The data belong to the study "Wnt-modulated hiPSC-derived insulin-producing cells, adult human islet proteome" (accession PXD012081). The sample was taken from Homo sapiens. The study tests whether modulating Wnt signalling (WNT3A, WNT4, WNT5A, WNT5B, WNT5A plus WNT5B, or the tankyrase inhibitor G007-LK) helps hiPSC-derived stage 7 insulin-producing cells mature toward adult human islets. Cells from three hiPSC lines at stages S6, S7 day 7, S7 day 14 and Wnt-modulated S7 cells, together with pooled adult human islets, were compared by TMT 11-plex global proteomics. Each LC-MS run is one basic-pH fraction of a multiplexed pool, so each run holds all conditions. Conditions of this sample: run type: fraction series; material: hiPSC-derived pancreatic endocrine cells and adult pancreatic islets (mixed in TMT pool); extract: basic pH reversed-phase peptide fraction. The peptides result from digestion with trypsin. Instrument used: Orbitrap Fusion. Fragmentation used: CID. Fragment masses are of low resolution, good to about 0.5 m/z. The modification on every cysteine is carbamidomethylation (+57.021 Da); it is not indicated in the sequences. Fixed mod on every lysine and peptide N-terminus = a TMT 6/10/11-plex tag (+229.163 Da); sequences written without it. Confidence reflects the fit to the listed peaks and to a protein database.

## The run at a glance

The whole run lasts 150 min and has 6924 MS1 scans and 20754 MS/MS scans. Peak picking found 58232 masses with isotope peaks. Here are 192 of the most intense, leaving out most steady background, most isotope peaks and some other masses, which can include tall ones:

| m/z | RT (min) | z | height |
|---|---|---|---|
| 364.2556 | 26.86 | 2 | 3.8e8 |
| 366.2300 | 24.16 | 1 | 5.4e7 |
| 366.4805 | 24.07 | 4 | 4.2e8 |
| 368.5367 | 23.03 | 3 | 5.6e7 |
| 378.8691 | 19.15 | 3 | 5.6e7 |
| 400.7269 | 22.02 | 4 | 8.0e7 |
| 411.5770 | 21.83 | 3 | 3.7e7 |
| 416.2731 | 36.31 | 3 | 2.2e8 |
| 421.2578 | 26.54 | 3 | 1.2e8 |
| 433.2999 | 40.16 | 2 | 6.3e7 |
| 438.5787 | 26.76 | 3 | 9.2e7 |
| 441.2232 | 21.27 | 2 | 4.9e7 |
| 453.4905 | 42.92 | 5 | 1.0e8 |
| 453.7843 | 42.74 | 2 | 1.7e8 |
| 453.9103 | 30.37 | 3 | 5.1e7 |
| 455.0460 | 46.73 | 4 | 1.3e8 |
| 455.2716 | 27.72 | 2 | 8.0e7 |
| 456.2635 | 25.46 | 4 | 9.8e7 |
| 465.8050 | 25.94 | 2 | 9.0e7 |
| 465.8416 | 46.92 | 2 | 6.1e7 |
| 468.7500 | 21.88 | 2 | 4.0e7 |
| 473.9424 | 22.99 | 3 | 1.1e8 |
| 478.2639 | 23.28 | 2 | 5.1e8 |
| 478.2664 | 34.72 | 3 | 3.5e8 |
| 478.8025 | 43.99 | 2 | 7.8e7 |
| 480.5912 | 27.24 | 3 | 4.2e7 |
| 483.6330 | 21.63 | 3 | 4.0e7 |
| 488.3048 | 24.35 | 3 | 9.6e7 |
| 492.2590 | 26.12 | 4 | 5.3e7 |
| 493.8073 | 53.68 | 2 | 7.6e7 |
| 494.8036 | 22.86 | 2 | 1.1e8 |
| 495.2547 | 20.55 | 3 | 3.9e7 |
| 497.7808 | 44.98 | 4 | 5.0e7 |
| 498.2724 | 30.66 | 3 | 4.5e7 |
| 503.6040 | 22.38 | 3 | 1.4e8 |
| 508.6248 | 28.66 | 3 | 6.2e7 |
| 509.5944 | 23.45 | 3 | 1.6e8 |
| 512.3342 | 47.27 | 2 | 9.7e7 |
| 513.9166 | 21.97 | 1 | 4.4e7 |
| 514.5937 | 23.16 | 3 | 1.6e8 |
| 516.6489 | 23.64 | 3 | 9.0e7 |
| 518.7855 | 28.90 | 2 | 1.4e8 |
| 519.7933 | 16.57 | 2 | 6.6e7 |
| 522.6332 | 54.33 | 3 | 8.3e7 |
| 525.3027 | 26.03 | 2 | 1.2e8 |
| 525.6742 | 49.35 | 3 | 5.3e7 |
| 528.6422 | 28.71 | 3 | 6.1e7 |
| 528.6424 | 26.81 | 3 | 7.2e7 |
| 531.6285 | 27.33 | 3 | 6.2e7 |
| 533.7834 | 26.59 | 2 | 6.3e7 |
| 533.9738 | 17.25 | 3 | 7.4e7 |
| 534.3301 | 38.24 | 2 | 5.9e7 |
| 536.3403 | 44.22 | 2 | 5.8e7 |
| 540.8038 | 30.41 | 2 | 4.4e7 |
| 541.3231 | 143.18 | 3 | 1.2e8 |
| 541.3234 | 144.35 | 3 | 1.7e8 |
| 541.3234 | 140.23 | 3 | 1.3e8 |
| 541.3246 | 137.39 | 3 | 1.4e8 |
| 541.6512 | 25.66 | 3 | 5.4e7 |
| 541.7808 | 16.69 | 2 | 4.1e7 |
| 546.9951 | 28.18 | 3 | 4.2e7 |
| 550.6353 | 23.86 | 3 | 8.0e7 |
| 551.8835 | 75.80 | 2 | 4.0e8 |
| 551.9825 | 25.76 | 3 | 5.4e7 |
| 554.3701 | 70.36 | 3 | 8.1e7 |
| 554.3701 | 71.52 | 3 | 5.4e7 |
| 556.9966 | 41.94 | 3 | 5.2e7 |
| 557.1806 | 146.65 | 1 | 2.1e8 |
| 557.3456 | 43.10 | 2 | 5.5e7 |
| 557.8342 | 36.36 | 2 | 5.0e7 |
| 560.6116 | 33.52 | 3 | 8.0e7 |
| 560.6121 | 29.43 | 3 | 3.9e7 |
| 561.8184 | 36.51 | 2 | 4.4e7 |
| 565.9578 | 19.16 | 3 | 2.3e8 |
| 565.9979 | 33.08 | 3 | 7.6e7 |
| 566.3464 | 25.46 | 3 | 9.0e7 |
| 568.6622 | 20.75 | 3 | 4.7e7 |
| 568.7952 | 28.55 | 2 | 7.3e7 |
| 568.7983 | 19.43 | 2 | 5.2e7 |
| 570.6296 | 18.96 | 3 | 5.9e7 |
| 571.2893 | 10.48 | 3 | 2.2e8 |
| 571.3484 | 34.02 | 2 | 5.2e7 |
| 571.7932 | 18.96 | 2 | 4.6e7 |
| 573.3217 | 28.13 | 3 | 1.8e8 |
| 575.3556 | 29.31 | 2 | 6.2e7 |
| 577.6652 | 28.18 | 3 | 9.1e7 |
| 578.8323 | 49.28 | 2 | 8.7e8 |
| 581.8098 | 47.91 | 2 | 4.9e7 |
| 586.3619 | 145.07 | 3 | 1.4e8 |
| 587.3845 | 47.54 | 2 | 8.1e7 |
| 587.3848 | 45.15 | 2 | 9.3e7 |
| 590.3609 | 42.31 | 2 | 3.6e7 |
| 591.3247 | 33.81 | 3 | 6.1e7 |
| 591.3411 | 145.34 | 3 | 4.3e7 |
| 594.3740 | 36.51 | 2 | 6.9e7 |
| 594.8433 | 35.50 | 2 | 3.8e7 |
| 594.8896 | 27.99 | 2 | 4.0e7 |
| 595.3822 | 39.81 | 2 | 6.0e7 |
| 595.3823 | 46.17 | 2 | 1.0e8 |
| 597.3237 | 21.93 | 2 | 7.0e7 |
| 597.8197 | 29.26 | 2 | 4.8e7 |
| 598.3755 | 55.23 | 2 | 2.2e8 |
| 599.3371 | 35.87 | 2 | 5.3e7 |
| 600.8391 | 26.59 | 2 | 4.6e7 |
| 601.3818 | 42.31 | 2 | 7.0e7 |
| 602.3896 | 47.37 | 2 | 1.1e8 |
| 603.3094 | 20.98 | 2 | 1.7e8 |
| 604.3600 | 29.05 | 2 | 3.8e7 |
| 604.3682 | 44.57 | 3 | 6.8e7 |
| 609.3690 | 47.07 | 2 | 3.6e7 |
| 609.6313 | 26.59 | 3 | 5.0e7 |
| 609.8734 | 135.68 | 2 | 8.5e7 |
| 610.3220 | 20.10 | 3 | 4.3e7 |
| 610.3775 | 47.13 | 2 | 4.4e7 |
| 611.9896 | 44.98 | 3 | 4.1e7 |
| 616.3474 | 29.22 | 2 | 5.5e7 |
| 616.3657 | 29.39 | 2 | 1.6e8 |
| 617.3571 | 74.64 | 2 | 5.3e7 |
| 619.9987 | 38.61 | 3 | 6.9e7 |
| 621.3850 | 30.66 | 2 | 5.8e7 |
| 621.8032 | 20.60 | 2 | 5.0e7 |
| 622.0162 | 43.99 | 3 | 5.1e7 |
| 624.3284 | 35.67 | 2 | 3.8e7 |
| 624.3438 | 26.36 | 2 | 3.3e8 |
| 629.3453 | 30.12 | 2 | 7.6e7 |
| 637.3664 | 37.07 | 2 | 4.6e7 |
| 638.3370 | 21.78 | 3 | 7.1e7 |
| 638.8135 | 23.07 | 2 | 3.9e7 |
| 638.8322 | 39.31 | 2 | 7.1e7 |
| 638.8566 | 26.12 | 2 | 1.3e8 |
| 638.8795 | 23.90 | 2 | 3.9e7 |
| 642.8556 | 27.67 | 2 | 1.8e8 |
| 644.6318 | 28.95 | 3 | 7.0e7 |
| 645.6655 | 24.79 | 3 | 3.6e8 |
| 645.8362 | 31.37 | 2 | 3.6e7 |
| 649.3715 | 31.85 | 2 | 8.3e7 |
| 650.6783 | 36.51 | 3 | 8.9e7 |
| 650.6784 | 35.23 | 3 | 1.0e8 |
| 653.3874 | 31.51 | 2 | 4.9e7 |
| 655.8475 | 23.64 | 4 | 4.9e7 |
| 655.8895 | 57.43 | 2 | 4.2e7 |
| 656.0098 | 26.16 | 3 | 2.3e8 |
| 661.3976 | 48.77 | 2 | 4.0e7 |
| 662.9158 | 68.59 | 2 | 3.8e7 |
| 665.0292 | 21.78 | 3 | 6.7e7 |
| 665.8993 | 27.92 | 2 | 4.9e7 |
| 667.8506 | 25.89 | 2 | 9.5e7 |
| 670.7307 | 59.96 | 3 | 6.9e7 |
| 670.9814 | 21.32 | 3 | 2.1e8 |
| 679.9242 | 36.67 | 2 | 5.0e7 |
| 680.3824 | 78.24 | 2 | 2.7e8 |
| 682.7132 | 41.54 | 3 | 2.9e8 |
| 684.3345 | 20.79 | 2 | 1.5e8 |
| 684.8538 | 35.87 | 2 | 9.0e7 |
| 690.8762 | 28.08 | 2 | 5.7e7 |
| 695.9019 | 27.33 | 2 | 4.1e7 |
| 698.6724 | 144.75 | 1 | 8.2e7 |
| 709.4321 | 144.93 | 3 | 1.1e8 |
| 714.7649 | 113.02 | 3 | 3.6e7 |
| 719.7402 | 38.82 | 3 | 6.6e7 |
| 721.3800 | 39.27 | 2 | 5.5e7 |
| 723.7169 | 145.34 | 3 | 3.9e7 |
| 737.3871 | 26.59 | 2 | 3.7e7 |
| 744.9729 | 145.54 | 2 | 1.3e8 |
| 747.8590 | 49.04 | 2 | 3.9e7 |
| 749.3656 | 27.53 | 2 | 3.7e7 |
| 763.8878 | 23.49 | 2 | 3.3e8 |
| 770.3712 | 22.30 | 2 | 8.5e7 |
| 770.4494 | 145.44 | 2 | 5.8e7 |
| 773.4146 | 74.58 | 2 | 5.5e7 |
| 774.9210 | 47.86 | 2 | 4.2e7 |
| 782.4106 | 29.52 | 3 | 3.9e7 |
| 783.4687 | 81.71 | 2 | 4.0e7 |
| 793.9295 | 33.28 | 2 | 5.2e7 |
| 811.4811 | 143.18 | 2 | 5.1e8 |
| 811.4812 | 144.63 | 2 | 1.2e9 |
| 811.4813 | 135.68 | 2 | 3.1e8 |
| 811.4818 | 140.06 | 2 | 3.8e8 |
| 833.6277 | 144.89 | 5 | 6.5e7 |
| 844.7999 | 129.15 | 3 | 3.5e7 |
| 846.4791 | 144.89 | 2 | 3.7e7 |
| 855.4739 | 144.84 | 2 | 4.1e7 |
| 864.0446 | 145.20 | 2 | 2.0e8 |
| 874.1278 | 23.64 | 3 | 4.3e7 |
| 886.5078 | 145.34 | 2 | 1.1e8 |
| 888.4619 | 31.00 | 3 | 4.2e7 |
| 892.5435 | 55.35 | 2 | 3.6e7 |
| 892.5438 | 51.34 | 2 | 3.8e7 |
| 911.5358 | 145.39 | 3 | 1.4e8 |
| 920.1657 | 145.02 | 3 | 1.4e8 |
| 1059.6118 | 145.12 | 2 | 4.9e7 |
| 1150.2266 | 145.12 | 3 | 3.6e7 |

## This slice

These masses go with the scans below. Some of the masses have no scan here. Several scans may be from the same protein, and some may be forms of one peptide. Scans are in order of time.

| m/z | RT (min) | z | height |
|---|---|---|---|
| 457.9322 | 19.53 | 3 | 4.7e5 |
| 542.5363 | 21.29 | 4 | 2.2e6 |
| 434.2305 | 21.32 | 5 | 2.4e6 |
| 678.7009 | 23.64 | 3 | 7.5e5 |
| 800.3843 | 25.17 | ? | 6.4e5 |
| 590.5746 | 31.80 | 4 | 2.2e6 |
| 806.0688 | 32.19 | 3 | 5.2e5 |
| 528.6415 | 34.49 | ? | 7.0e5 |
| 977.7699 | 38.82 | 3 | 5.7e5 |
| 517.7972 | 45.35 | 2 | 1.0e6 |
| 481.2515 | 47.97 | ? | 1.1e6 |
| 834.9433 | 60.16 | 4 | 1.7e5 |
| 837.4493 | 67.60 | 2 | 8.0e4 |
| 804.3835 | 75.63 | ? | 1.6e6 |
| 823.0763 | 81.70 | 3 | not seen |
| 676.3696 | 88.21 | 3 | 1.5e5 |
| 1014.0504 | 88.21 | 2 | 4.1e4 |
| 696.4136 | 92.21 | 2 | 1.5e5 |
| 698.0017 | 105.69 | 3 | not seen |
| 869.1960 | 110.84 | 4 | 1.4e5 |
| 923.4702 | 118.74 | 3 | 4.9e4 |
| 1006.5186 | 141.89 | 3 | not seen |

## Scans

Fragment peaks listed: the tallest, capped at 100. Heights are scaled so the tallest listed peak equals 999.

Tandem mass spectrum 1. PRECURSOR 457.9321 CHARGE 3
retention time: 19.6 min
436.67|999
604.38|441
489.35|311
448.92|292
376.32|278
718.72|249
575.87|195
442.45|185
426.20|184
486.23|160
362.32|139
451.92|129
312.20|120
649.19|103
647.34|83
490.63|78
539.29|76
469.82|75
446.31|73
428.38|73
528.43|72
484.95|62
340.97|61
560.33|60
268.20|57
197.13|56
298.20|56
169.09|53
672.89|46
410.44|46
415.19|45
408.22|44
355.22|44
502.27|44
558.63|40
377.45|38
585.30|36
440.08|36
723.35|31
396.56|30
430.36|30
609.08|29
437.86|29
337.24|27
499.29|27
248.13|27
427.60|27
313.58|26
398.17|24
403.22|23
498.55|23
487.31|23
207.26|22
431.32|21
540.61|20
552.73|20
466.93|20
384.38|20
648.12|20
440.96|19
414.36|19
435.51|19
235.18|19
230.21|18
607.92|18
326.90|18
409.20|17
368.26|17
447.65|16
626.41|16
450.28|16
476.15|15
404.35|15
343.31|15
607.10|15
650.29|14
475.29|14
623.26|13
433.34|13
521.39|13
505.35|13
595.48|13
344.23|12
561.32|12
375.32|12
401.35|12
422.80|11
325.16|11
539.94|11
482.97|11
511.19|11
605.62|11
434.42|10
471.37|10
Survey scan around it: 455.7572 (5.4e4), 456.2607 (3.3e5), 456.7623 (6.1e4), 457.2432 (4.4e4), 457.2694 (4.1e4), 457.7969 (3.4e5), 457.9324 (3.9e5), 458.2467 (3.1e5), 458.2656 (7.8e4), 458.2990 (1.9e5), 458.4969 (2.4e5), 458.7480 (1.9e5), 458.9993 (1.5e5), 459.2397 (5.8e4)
Annotation: 362.32 [y4^2], 376.32 [y1], 377.45 [y1 M+1], 403.22 [a2], 442.45 [b6^2], 451.92 [p-H2O^3], 489.35 [y2], 502.27 [b3], 649.19 [b4], 650.29 [b4 M+1], 723.35 [y4]
Suggested sequence: SNAM[Oxidation]PHIK
P(correct): 0.99
Protein: Tyrosyl-DNA phosphodiesterase 1 (TDP1, Q9NUW8)

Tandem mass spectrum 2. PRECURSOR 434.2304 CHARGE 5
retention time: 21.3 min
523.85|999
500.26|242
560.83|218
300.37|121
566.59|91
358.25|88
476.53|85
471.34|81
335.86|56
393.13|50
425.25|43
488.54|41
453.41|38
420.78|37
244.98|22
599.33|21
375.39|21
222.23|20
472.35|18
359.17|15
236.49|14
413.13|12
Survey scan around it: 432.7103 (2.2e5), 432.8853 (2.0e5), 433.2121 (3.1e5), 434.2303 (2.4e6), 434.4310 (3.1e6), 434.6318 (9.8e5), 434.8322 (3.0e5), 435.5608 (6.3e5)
Annotation: 300.37 [b3^2], 358.25 [b1], 359.17 [b1 M+1], 453.41 [b2-H2O], 471.34 [b2], 472.35 [b2 M+1], 476.53 [y11^3], 500.26 [y12^3], 523.85 [y13^3], 566.59 [y14^3], 599.33 [b3]
Suggested sequence: QLQAAAAHWQQHQQHR
P(correct): 0.90
Protein: YLP motif-containing protein 1 (YLPM1, P49750)

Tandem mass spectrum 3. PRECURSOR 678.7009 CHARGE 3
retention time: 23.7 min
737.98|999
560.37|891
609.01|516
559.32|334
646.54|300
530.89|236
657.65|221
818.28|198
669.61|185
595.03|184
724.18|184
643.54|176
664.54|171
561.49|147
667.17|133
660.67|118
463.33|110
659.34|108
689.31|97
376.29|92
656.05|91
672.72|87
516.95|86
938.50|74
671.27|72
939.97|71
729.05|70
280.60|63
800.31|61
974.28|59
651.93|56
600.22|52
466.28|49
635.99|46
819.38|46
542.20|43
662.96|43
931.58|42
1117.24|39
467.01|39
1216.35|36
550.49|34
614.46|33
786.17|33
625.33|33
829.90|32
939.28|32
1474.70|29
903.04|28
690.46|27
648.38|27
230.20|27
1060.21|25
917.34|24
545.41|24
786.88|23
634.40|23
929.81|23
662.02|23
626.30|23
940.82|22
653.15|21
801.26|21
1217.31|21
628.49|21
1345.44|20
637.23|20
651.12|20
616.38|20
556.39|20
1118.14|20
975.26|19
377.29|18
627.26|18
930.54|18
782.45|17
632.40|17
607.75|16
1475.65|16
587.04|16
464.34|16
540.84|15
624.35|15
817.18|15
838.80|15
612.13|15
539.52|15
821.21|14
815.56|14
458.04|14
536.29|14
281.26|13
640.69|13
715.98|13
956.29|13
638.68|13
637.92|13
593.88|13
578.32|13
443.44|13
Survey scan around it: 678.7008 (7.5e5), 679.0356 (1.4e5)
Annotation: 376.29 [y1], 377.29 [y1 M+1], 463.33 [y2], 464.34 [y2 M+1], 466.28 [b7^2], 530.89 [b8^2], 556.39 [b3], 559.32 [b9^2], 560.37 [y3], 561.49 [y3 M+1], 609.01 [b10^2], 625.33 [b4-H2O], 643.54 [b4], 664.54 [b11-H2O^2], 672.72 [p-H2O^3], 689.31 [y4], 690.46 [y4 M+1], 737.98 [b12^2], 818.28 [y5], 819.38 [y5 M+1], 829.90 [b14^2], 931.58 [b7], 1474.70 [b12], 1475.65 [b12 M+1]
Suggested sequence: RGISSSNEGVEEPSK
P(correct): 0.99
Protein: CDKN2A-interacting protein (CDKN2AIP, Q9NXV6)

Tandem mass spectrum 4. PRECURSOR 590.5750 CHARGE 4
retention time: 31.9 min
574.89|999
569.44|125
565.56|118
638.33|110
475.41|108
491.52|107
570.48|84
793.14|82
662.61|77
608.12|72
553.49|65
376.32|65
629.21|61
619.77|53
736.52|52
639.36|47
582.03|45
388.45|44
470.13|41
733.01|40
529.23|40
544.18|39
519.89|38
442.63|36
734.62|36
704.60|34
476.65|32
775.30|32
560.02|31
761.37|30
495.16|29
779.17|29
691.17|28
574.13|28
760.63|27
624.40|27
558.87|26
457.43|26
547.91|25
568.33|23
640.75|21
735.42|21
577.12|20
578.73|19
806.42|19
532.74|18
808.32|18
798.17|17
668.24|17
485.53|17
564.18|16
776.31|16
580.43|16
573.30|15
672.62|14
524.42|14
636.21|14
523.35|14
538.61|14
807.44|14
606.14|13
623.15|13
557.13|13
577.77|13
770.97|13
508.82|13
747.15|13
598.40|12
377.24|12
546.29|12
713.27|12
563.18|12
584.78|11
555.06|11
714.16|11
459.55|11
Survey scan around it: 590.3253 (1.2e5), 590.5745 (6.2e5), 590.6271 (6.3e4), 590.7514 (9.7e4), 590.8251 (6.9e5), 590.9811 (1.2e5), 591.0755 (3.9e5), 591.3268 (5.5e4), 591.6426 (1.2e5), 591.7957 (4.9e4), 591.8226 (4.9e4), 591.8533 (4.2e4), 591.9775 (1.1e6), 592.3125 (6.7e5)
Annotation: 376.32 [y1], 377.24 [y1 M+1], 475.41 [y2], 491.52 [b11^3], 574.89 [b13^3], 638.33 [y3], 639.36 [y3 M+1], 793.14 [b12^2]
Suggested sequence: ERPAYAVHGNM[Oxidation]LHYVK
P(correct): 0.95
Protein: Coatomer subunit alpha (COPA, P53621)

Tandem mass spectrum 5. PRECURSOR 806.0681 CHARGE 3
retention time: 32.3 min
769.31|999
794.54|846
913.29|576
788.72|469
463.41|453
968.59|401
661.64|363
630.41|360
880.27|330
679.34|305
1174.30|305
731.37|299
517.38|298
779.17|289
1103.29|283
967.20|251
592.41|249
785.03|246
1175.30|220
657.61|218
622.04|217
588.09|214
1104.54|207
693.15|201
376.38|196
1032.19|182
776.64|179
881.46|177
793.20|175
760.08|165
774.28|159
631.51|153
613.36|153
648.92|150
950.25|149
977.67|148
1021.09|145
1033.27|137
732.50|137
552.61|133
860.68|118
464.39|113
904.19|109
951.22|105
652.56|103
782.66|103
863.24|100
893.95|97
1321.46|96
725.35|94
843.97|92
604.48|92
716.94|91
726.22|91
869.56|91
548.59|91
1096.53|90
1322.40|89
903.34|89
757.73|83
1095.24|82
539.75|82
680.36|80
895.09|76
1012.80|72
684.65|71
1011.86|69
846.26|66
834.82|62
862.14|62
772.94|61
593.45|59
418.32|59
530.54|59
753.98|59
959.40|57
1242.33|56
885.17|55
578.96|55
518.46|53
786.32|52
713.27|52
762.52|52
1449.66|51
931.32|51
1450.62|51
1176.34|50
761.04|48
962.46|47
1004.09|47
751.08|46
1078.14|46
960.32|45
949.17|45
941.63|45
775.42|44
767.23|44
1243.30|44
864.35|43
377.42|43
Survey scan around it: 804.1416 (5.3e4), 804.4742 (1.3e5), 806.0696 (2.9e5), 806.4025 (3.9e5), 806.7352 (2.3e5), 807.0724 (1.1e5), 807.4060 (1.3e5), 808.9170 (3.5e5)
Annotation: 376.38 [y1], 377.42 [y1 M+1], 418.32 [b2], 463.41 [y2], 464.39 [y2 M+1], 517.38 [b3], 518.46 [b3 M+1], 552.61 [b9^2], 578.96 [b10-H2O^2], 588.09 [b10^2], 592.41 [y3], 593.45 [y3 M+1], 622.04 [y9^2], 630.41 [b4], 631.51 [b4 M+1], 657.61 [y10^2], 661.64 [b11^2], 679.34 [y4], 680.36 [y4 M+1], 693.15 [y11^2], 725.35 [b12^2], 731.37 [b5], 732.50 [b5 M+1], 757.73 [y12^2], 760.08 [b13-H2O^2], 769.31 [b13^2], 793.20 [y5], 846.26 [b6], 869.56 [b15^2], 880.27 [y6], 881.46 [y6 M+1], 893.95 [y15^2], 903.34 [b7], 913.29 [b16^2], 968.59 [b17-H2O^2], 977.67 [b17^2], 1021.09 [b18^2], 1321.46 [b11], 1322.40 [b11 M+1], 1449.66 [b12], 1450.62 [b12 M+1]
Suggested sequence: STVLTN[Deamidated]GEAAM[Oxidation]QSSNSESK
P(correct): 0.95
Protein: ATP-dependent RNA helicase DDX18 (DDX18, Q9NVP1)

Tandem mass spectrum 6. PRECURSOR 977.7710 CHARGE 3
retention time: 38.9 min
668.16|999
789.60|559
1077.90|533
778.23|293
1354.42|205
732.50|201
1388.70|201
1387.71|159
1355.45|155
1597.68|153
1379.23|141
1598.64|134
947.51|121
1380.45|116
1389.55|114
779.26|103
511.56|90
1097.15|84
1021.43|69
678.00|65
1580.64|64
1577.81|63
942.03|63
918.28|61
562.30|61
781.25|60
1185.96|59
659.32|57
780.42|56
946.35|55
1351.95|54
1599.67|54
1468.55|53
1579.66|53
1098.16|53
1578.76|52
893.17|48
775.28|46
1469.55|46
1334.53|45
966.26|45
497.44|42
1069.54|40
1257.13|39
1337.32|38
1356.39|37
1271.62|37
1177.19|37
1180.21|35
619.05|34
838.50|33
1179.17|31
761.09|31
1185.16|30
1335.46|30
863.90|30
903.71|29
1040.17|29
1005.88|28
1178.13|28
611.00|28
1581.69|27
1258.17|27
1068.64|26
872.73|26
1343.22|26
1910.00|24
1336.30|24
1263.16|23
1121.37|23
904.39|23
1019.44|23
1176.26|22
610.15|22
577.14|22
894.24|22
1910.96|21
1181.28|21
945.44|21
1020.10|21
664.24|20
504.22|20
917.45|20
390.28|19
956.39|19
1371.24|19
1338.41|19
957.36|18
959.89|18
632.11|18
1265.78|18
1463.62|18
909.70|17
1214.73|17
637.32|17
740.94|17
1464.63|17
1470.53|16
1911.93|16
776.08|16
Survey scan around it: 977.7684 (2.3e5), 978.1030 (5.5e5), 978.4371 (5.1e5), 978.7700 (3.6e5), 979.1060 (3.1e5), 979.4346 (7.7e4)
Annotation: 504.22 [b2], 511.56 [b4^2], 562.30 [y4], 664.24 [b3], 668.16 [b7^2], 732.50 [b8^2], 778.23 [y6], 779.26 [y6 M+1], 789.60 [b9^2], 893.17 [y7], 894.24 [y7 M+1], 946.35 [b12^2], 1020.10 [b13^2], 1021.43 [b4], 1077.90 [b14^2], 1097.15 [y9], 1098.16 [y9 M+1], 1271.62 [y19^2], 1334.53 [b7], 1335.46 [b7 M+1], 1354.42 [y11], 1355.45 [y11 M+1], 1379.23 [b19^2], 1463.62 [b8], 1464.63 [b8 M+1], 1468.55 [y12], 1469.55 [y12 M+1], 1577.81 [b9], 1578.76 [b9 M+1], 1597.68 [y13], 1598.64 [y13 M+1]
Suggested sequence: CNCKPTDENPCGFDSECLNR
P(correct): 0.99
Protein: Histone-lysine N-methyltransferase NSD2 (NSD2, O96028)

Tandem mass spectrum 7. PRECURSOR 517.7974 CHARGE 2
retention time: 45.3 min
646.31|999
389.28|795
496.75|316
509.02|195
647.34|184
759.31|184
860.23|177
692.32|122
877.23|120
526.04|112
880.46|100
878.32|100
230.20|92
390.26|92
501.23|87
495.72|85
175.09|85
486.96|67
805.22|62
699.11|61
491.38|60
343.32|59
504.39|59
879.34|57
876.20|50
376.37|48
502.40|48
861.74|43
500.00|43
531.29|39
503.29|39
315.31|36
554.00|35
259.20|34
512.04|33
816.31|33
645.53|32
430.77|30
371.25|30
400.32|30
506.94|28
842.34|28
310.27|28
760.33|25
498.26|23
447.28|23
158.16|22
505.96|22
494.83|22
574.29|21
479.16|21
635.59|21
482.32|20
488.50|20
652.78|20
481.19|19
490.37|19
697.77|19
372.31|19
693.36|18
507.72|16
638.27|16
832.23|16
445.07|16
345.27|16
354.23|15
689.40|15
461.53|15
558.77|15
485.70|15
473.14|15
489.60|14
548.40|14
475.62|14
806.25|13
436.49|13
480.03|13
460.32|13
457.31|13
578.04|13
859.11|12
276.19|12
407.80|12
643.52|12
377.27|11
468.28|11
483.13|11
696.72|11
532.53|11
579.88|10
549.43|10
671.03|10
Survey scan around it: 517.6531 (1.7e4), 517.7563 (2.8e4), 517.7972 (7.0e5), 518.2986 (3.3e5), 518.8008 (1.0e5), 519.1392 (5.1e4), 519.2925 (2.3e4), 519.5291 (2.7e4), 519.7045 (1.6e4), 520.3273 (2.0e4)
Annotation: 158.16 [y1-NH3], 175.09 [y1], 259.20 [y2-NH3], 315.31 [a1], 343.32 [b1], 371.25 [y3-H2O], 389.28 [y3], 390.26 [y3 M+1], 400.32 [b2], 504.39 [y4], 509.02 [p-H2O^2], 531.29 [b3], 646.31 [b4], 647.34 [b4 M+1], 692.32 [y6], 693.36 [y6 M+1], 759.31 [b5], 760.33 [b5 M+1], 842.34 [b6-H2O], 860.23 [b6]
Suggested sequence: LGMDLTR
P(correct): 0.99
Protein: Oxysterol-binding protein-related protein 11 (OSBPL11, Q9BXB4)

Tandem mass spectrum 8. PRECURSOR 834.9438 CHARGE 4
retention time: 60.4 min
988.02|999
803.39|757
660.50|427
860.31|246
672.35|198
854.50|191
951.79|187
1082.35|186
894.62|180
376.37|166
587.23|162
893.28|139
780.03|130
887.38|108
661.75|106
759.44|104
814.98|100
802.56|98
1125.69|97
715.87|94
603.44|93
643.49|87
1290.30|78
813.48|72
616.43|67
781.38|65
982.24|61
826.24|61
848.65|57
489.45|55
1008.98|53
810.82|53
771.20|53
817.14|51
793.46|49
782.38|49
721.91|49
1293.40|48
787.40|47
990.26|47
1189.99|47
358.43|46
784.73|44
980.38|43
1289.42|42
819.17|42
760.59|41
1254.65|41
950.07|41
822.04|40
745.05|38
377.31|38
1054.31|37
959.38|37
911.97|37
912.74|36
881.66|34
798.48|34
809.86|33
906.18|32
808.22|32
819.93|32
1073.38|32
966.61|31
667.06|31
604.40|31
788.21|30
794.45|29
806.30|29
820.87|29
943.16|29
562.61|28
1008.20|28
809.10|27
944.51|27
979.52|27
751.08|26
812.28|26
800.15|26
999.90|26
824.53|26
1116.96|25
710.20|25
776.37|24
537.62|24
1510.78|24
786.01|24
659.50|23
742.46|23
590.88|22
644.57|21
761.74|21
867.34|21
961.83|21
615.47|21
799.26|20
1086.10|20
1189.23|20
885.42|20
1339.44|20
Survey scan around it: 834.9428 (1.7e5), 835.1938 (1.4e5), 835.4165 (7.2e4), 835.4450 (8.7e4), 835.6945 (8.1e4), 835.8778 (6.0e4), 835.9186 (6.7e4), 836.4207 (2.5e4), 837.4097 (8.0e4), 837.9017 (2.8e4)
Annotation: 376.37 [y1], 377.31 [y1 M+1], 489.45 [y2], 587.23 [b6^2], 603.44 [y3], 604.40 [y3 M+1], 643.49 [y4-NH3], 644.57 [y4-NH3 M+1], 660.50 [y4], 661.75 [y10^2], 672.35 [b8^2], 715.87 [b9^2], 759.44 [y5], 760.59 [y5 M+1], 780.03 [b10^2], 894.62 [b12^2], 951.79 [b13^2], 988.02 [y24-H2O^3 or b24^3], 1082.35 [b16^2], 1125.69 [b17^2]
Suggested sequence: QKPM[Oxidation]NVGLSETQNGGM[Oxidation]SQEAVGNIK
P(correct): 0.99
Protein: ATP-dependent RNA helicase DDX18 (DDX18, Q9NVP1)

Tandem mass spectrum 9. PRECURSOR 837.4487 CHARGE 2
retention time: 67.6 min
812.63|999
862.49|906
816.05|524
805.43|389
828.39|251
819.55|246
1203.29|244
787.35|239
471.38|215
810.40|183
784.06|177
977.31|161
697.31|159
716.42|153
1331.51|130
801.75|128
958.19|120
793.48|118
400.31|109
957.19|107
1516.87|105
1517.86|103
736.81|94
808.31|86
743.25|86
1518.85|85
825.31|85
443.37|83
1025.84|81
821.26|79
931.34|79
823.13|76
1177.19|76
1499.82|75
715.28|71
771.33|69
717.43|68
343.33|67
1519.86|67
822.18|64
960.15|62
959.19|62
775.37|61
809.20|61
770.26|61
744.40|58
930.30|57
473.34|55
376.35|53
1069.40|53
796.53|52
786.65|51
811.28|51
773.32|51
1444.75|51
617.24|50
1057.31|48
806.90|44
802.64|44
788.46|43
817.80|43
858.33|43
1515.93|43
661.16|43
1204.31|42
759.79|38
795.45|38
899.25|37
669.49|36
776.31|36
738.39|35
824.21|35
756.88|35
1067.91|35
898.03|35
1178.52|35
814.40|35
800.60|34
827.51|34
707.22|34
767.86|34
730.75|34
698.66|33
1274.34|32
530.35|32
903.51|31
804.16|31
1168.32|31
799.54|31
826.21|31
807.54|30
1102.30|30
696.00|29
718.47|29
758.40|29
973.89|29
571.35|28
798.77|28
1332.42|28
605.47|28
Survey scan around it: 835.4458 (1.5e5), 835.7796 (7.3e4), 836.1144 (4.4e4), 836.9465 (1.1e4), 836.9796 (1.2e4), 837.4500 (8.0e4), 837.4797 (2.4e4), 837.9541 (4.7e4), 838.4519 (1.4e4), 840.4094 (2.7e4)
Annotation: 343.33 [b1], 400.31 [b2], 443.37 [a3], 471.38 [b3], 605.47 [y5], 669.49 [a5], 697.31 [b5], 758.40 [y7-NH3], 775.37 [y7], 776.31 [y7 M+1], 795.45 [b6-NH3], 812.63 [b6], 828.39 [p-H2O^2], 862.49 [y8], 977.31 [y9], 1069.40 [b9], 1203.29 [y11], 1204.31 [y11 M+1], 1331.51 [y13], 1332.42 [y13 M+1], 1499.82 [b13]
Suggested sequence: LGAPEN[Deamidated]SGISTLER
P(correct): 0.99
Protein: FERM, ARHGEF and pleckstrin domain-containing protein 1 (FARP1, Q9Y4F1)

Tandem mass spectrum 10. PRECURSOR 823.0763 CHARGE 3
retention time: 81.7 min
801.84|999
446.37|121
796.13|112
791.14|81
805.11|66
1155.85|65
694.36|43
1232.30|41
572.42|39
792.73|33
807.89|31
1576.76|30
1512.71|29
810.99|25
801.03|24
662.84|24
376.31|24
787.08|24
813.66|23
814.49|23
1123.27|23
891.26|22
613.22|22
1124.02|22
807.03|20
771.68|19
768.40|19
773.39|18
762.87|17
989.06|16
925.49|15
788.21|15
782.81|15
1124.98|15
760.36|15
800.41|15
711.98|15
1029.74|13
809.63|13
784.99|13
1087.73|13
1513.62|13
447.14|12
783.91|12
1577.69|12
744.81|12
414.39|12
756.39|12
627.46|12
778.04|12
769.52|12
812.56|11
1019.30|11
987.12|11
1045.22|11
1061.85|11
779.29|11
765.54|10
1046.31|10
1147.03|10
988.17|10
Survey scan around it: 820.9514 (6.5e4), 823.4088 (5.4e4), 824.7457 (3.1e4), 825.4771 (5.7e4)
Annotation: 376.31 [y1], 446.37 [y5^2], 572.42 [y3], 813.66 [y11-H2O^2], 1576.76 [b11], 1577.69 [b11 M+1]
Suggested sequence: DM[Oxidation]GFQYSCINDYRPVK
P(correct): 0.90
Protein: ADP-ribosyl cyclase/cyclic ADP-ribose hydrolase 2 (BST1, Q10588)

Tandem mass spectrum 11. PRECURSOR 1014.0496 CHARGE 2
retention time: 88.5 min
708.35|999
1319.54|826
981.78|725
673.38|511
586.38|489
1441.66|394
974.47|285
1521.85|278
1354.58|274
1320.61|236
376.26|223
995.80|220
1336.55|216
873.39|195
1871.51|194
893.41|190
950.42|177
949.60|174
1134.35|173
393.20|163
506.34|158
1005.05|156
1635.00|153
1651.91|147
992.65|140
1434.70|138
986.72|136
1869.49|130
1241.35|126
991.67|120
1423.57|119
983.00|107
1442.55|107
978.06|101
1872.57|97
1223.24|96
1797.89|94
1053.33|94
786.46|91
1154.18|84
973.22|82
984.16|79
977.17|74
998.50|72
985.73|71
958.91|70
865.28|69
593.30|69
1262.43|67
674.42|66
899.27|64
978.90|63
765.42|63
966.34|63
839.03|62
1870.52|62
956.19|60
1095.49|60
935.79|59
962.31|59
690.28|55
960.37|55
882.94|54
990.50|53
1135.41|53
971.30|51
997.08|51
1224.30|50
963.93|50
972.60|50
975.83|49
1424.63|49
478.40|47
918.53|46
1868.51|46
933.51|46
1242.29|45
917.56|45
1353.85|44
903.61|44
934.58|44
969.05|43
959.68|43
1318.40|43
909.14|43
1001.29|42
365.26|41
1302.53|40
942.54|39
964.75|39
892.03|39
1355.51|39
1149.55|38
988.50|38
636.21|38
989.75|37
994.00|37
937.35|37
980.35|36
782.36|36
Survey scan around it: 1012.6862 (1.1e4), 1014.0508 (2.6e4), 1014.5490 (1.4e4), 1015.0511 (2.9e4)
Annotation: 365.26 [a1], 376.26 [y1], 393.20 [b1], 478.40 [a2], 506.34 [b2], 586.38 [y3], 593.30 [b3], 673.38 [y4], 674.42 [y4 M+1], 690.28 [b4-H2O], 708.35 [b4], 765.42 [b5], 786.46 [y5], 873.39 [y6], 893.41 [b6], 974.47 [y7], 1005.05 [p-H2O^2], 1053.33 [b7], 1319.54 [y10], 1320.61 [y10 M+1], 1336.55 [b10-H2O], 1354.58 [b10], 1355.51 [b10 M+1], 1423.57 [b11-H2O], 1434.70 [y11], 1441.66 [b11], 1442.55 [b11 M+1], 1521.85 [y12], 1635.00 [y13], 1651.91 [b13]
Suggested sequence: YISDGQCTSISPLK
P(correct): 0.99
Protein: Sclerostin domain-containing protein 1 (SOSTDC1, Q6X4U4)

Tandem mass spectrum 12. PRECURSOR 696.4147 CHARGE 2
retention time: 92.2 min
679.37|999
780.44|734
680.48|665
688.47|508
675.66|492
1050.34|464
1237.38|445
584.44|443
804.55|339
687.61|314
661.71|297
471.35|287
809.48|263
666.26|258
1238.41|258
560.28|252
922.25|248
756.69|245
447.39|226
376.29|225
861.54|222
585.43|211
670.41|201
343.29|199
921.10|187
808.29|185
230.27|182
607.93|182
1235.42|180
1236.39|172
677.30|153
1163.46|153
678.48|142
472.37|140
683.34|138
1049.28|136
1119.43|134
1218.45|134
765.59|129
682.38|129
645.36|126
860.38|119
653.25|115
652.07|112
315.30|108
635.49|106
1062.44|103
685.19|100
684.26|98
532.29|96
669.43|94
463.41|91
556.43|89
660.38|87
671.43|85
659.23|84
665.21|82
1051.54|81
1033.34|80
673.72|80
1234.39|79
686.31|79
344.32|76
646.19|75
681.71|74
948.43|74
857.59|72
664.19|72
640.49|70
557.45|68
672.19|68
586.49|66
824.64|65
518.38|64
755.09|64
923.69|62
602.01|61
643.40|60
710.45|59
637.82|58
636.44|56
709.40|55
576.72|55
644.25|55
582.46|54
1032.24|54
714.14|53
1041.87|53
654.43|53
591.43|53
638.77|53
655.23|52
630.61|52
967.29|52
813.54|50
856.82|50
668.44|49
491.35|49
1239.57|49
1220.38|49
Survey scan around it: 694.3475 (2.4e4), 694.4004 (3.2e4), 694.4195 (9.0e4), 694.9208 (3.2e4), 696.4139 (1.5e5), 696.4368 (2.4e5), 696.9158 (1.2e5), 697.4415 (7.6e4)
Annotation: 315.30 [a1], 343.29 [b1], 471.35 [b2], 532.29 [y5], 556.43 [a3], 584.44 [b3], 585.43 [b3 M+1], 669.43 [a4], 679.37 [b4-H2O], 687.61 [p-H2O^2], 808.29 [y7], 860.38 [b5]
Suggested sequence: LQLLYSNGVR
P(correct): 0.60
Protein: Transcription factor COE3 (EBF3, Q9H4W6) (or a close relative), if the peptide is right

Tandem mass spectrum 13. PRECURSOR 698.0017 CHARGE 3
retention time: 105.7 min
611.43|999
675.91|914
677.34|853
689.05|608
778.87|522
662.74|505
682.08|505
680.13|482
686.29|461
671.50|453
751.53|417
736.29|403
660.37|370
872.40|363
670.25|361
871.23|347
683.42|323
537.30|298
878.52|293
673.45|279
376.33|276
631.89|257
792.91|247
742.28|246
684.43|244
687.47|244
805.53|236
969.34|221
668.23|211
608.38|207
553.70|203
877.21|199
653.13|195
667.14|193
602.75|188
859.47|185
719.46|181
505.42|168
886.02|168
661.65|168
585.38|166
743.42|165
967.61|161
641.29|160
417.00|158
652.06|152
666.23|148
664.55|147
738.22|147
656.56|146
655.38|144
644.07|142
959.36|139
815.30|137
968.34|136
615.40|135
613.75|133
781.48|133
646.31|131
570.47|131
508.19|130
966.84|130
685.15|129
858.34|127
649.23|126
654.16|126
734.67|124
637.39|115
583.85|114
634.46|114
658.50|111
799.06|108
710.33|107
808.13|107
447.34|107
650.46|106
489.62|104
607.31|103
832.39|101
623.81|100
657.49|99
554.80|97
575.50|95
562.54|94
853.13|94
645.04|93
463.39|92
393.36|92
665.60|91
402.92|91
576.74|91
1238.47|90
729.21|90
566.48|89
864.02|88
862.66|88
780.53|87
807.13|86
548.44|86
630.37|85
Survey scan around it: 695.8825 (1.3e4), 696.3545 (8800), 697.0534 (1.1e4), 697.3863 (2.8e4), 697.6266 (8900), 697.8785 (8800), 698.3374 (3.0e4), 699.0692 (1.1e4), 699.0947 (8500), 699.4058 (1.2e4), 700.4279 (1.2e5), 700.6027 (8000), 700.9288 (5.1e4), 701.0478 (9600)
Annotation: 417.00 [b5^2], 508.19 [y3], 553.70 [b7^2], 611.43 [b8^2], 655.38 [y4], 675.91 [b9^2], 719.46 [b10^2], 742.28 [y5], 792.91 [b11^2], 832.39 [b5], 871.23 [y6], 886.02 [b12^2], 959.36 [b13^2]
Suggested sequence: RVFAECNDESFWFR
P(correct): 0.99
Protein: OCIA domain-containing protein 1 (OCIAD1, Q9NX40)

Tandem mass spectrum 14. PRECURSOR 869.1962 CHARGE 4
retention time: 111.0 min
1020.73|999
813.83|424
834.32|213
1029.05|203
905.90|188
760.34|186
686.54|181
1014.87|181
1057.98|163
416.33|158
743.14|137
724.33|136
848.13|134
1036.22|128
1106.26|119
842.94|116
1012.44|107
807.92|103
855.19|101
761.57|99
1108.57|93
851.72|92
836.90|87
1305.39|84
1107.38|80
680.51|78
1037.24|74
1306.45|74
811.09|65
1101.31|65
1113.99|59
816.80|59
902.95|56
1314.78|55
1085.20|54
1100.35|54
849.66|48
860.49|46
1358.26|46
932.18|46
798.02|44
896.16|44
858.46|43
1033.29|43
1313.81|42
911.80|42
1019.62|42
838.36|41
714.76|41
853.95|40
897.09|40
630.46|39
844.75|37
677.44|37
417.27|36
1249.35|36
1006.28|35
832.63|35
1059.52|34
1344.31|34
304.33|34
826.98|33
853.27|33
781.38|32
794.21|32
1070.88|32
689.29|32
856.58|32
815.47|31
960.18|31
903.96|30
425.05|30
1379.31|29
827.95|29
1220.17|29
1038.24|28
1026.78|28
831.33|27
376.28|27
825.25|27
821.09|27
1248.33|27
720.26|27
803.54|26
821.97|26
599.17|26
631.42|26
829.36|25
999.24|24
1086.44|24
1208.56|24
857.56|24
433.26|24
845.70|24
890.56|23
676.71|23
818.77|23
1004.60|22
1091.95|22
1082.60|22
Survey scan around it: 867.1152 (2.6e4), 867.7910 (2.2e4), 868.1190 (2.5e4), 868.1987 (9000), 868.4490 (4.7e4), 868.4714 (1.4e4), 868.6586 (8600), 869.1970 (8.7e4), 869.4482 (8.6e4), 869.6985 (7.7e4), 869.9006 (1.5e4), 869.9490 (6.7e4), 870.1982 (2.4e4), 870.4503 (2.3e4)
Annotation: 743.14 [y6-NH3], 760.34 [y6], 813.83 [b20^3], 848.13 [b5], 855.19 [y7-H2O or b13^2], 1029.05 [b16^2], 1036.22 [y8], 1037.24 [y8 M+1], 1059.52 [b7], 1108.57 [y19^2], 1248.33 [y10], 1305.39 [y11], 1306.45 [y11 M+1]
Suggested sequence: ADFREPNAEVPRPIPHIGPDYIPTEEER
P(correct): 0.99
Protein: OCIA domain-containing protein 1 (OCIAD1, Q9NX40)

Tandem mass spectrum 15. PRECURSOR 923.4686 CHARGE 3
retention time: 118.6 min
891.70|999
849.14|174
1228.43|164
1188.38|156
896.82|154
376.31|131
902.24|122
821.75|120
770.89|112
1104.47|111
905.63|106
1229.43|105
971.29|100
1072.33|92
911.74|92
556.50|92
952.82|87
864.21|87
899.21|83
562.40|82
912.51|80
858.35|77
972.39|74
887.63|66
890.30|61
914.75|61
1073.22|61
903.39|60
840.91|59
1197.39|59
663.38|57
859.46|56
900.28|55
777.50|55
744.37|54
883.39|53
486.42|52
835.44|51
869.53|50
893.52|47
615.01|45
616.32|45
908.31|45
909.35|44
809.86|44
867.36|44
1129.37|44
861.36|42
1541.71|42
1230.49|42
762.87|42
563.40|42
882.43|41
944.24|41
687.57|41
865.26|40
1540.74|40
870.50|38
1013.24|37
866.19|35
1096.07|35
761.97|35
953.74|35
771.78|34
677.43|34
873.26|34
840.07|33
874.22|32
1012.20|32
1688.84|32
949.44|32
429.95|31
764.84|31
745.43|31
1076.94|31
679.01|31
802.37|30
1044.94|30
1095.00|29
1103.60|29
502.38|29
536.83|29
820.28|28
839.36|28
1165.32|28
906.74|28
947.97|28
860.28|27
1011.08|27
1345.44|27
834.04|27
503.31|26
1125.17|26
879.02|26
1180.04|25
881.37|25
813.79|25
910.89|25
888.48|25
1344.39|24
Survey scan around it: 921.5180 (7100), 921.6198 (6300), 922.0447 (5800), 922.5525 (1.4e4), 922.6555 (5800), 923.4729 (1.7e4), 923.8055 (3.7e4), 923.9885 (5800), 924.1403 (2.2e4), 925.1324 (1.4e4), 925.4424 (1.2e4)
Annotation: 376.31 [y1], 770.89 [y11^2], 820.28 [y12^2], 849.14 [y13^2], 858.35 [b6], 864.21 [y5], 865.26 [y5 M+1], 899.21 [y14^2], 952.82 [b16^2], 971.29 [b7], 972.39 [b7 M+1], 1072.33 [b8], 1073.22 [b8 M+1], 1076.94 [y17^2], 1104.47 [b19^2], 1129.37 [b9], 1188.38 [b20-H2O^2 or b20-NH3^2], 1228.43 [b10], 1229.43 [b10 M+1]
Suggested sequence: SVSIQNITGVGNDENM[Oxidation]SNTWK
P(correct): 0.99
Protein: A-kinase anchor protein 13 (AKAP13, Q12802)

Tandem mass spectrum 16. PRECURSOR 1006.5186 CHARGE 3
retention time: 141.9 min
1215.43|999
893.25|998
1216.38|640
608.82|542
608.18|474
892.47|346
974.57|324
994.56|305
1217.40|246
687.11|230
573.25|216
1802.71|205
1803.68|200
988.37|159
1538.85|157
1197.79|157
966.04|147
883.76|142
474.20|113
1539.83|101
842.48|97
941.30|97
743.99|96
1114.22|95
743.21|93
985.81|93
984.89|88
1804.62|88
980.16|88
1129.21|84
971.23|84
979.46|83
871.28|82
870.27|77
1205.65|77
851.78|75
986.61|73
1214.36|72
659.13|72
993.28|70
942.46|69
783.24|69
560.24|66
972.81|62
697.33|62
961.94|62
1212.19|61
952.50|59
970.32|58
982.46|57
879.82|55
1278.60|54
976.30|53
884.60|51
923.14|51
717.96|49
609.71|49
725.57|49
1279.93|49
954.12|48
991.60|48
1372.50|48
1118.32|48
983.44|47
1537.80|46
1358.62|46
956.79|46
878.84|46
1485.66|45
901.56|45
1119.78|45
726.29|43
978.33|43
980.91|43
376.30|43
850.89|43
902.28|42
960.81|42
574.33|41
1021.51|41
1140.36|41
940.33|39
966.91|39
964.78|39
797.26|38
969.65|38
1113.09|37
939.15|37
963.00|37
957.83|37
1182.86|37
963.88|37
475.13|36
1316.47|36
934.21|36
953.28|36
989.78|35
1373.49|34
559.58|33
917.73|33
Annotation: 376.30 [y1], 474.20 [b2], 475.13 [b2 M+1], 573.25 [b3], 574.33 [b3 M+1], 608.82 [y9^2], 697.33 [y4], 743.21 [b11^2], 783.24 [b5], 842.48 [b13-H2O^2 or a6], 870.27 [b6], 893.25 [b14-H2O^2], 941.30 [b15-H2O^2], 985.81 [y16-H2O^2 or y16-NH3^2], 994.56 [y16^2], 1021.51 [y7], 1215.43 [y9], 1216.38 [y9 M+1], 1372.50 [b10], 1373.49 [b10 M+1], 1485.66 [b11], 1802.71 [b14], 1803.68 [b14 M+1]
Suggested sequence: EDVPLSCVNEIDTTPPPQVAYSK
P(correct): 0.98
Protein: Histone-lysine N-methyltransferase SETDB1 (SETDB1, Q15047)

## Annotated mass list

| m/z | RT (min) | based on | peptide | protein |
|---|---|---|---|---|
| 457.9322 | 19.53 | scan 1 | SNAM[Oxidation]PHIK | TDP1 |
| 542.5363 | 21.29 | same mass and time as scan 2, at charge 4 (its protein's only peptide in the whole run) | QLQAAAAHWQQHQQHR | YLPM1 (rests on one peptide) |
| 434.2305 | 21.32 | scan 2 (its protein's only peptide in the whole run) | QLQAAAAHWQQHQQHR | YLPM1 (rests on one peptide) |
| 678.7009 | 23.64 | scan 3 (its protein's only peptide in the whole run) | RGISSSNEGVEEPSK | CDKN2AIP (rests on one peptide) |
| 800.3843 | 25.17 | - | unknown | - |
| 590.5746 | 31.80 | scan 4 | ERPAYAVHGNM[Oxidation]LHYVK | COPA |
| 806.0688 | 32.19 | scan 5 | STVLTN[Deamidated]GEAAM[Oxidation]QSSNSESK | DDX18 |
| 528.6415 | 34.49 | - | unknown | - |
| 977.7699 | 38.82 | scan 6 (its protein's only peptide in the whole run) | CNCKPTDENPCGFDSECLNR | NSD2 (rests on one peptide) |
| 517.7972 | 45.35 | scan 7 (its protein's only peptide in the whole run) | LGMDLTR | OSBPL11 (rests on one peptide) |
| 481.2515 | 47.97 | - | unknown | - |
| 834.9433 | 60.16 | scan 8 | QKPM[Oxidation]NVGLSETQNGGM[Oxidation]SQEAVGNIK | DDX18 |
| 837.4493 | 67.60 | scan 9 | LGAPEN[Deamidated]SGISTLER | FARP1 |
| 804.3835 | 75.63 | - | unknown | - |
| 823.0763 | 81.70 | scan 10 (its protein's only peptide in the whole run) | DM[Oxidation]GFQYSCINDYRPVK | BST1 (rests on one peptide) |
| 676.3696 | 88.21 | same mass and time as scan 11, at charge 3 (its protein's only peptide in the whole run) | YISDGQCTSISPLK | SOSTDC1 (rests on one peptide) |
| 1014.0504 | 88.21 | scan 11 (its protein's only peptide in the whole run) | YISDGQCTSISPLK | SOSTDC1 (rests on one peptide) |
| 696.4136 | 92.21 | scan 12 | LQLLYSNGVR (uncertain) | EBF3 (or a close relative), if the peptide is right |
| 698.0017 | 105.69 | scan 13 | RVFAECNDESFWFR | OCIAD1 |
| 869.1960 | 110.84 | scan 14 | ADFREPNAEVPRPIPHIGPDYIPTEEER | OCIAD1 |
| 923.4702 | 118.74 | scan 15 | SVSIQNITGVGNDENM[Oxidation]SNTWK | AKAP13 |
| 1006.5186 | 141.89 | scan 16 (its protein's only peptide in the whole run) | EDVPLSCVNEIDTTPPPQVAYSK | SETDB1 (rests on one peptide) |

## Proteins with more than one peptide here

- Scans 5 and 8: 2 peptides of ATP-dependent RNA helicase DDX18 (DDX18, Q9NVP1). These scans cover residues 58-82 and 90-108 of its 670 residues.
- Scans 13 and 14: 2 peptides of OCIA domain-containing protein 1 (OCIAD1, Q9NX40). These scans cover residues 5-46 of its 245 residues.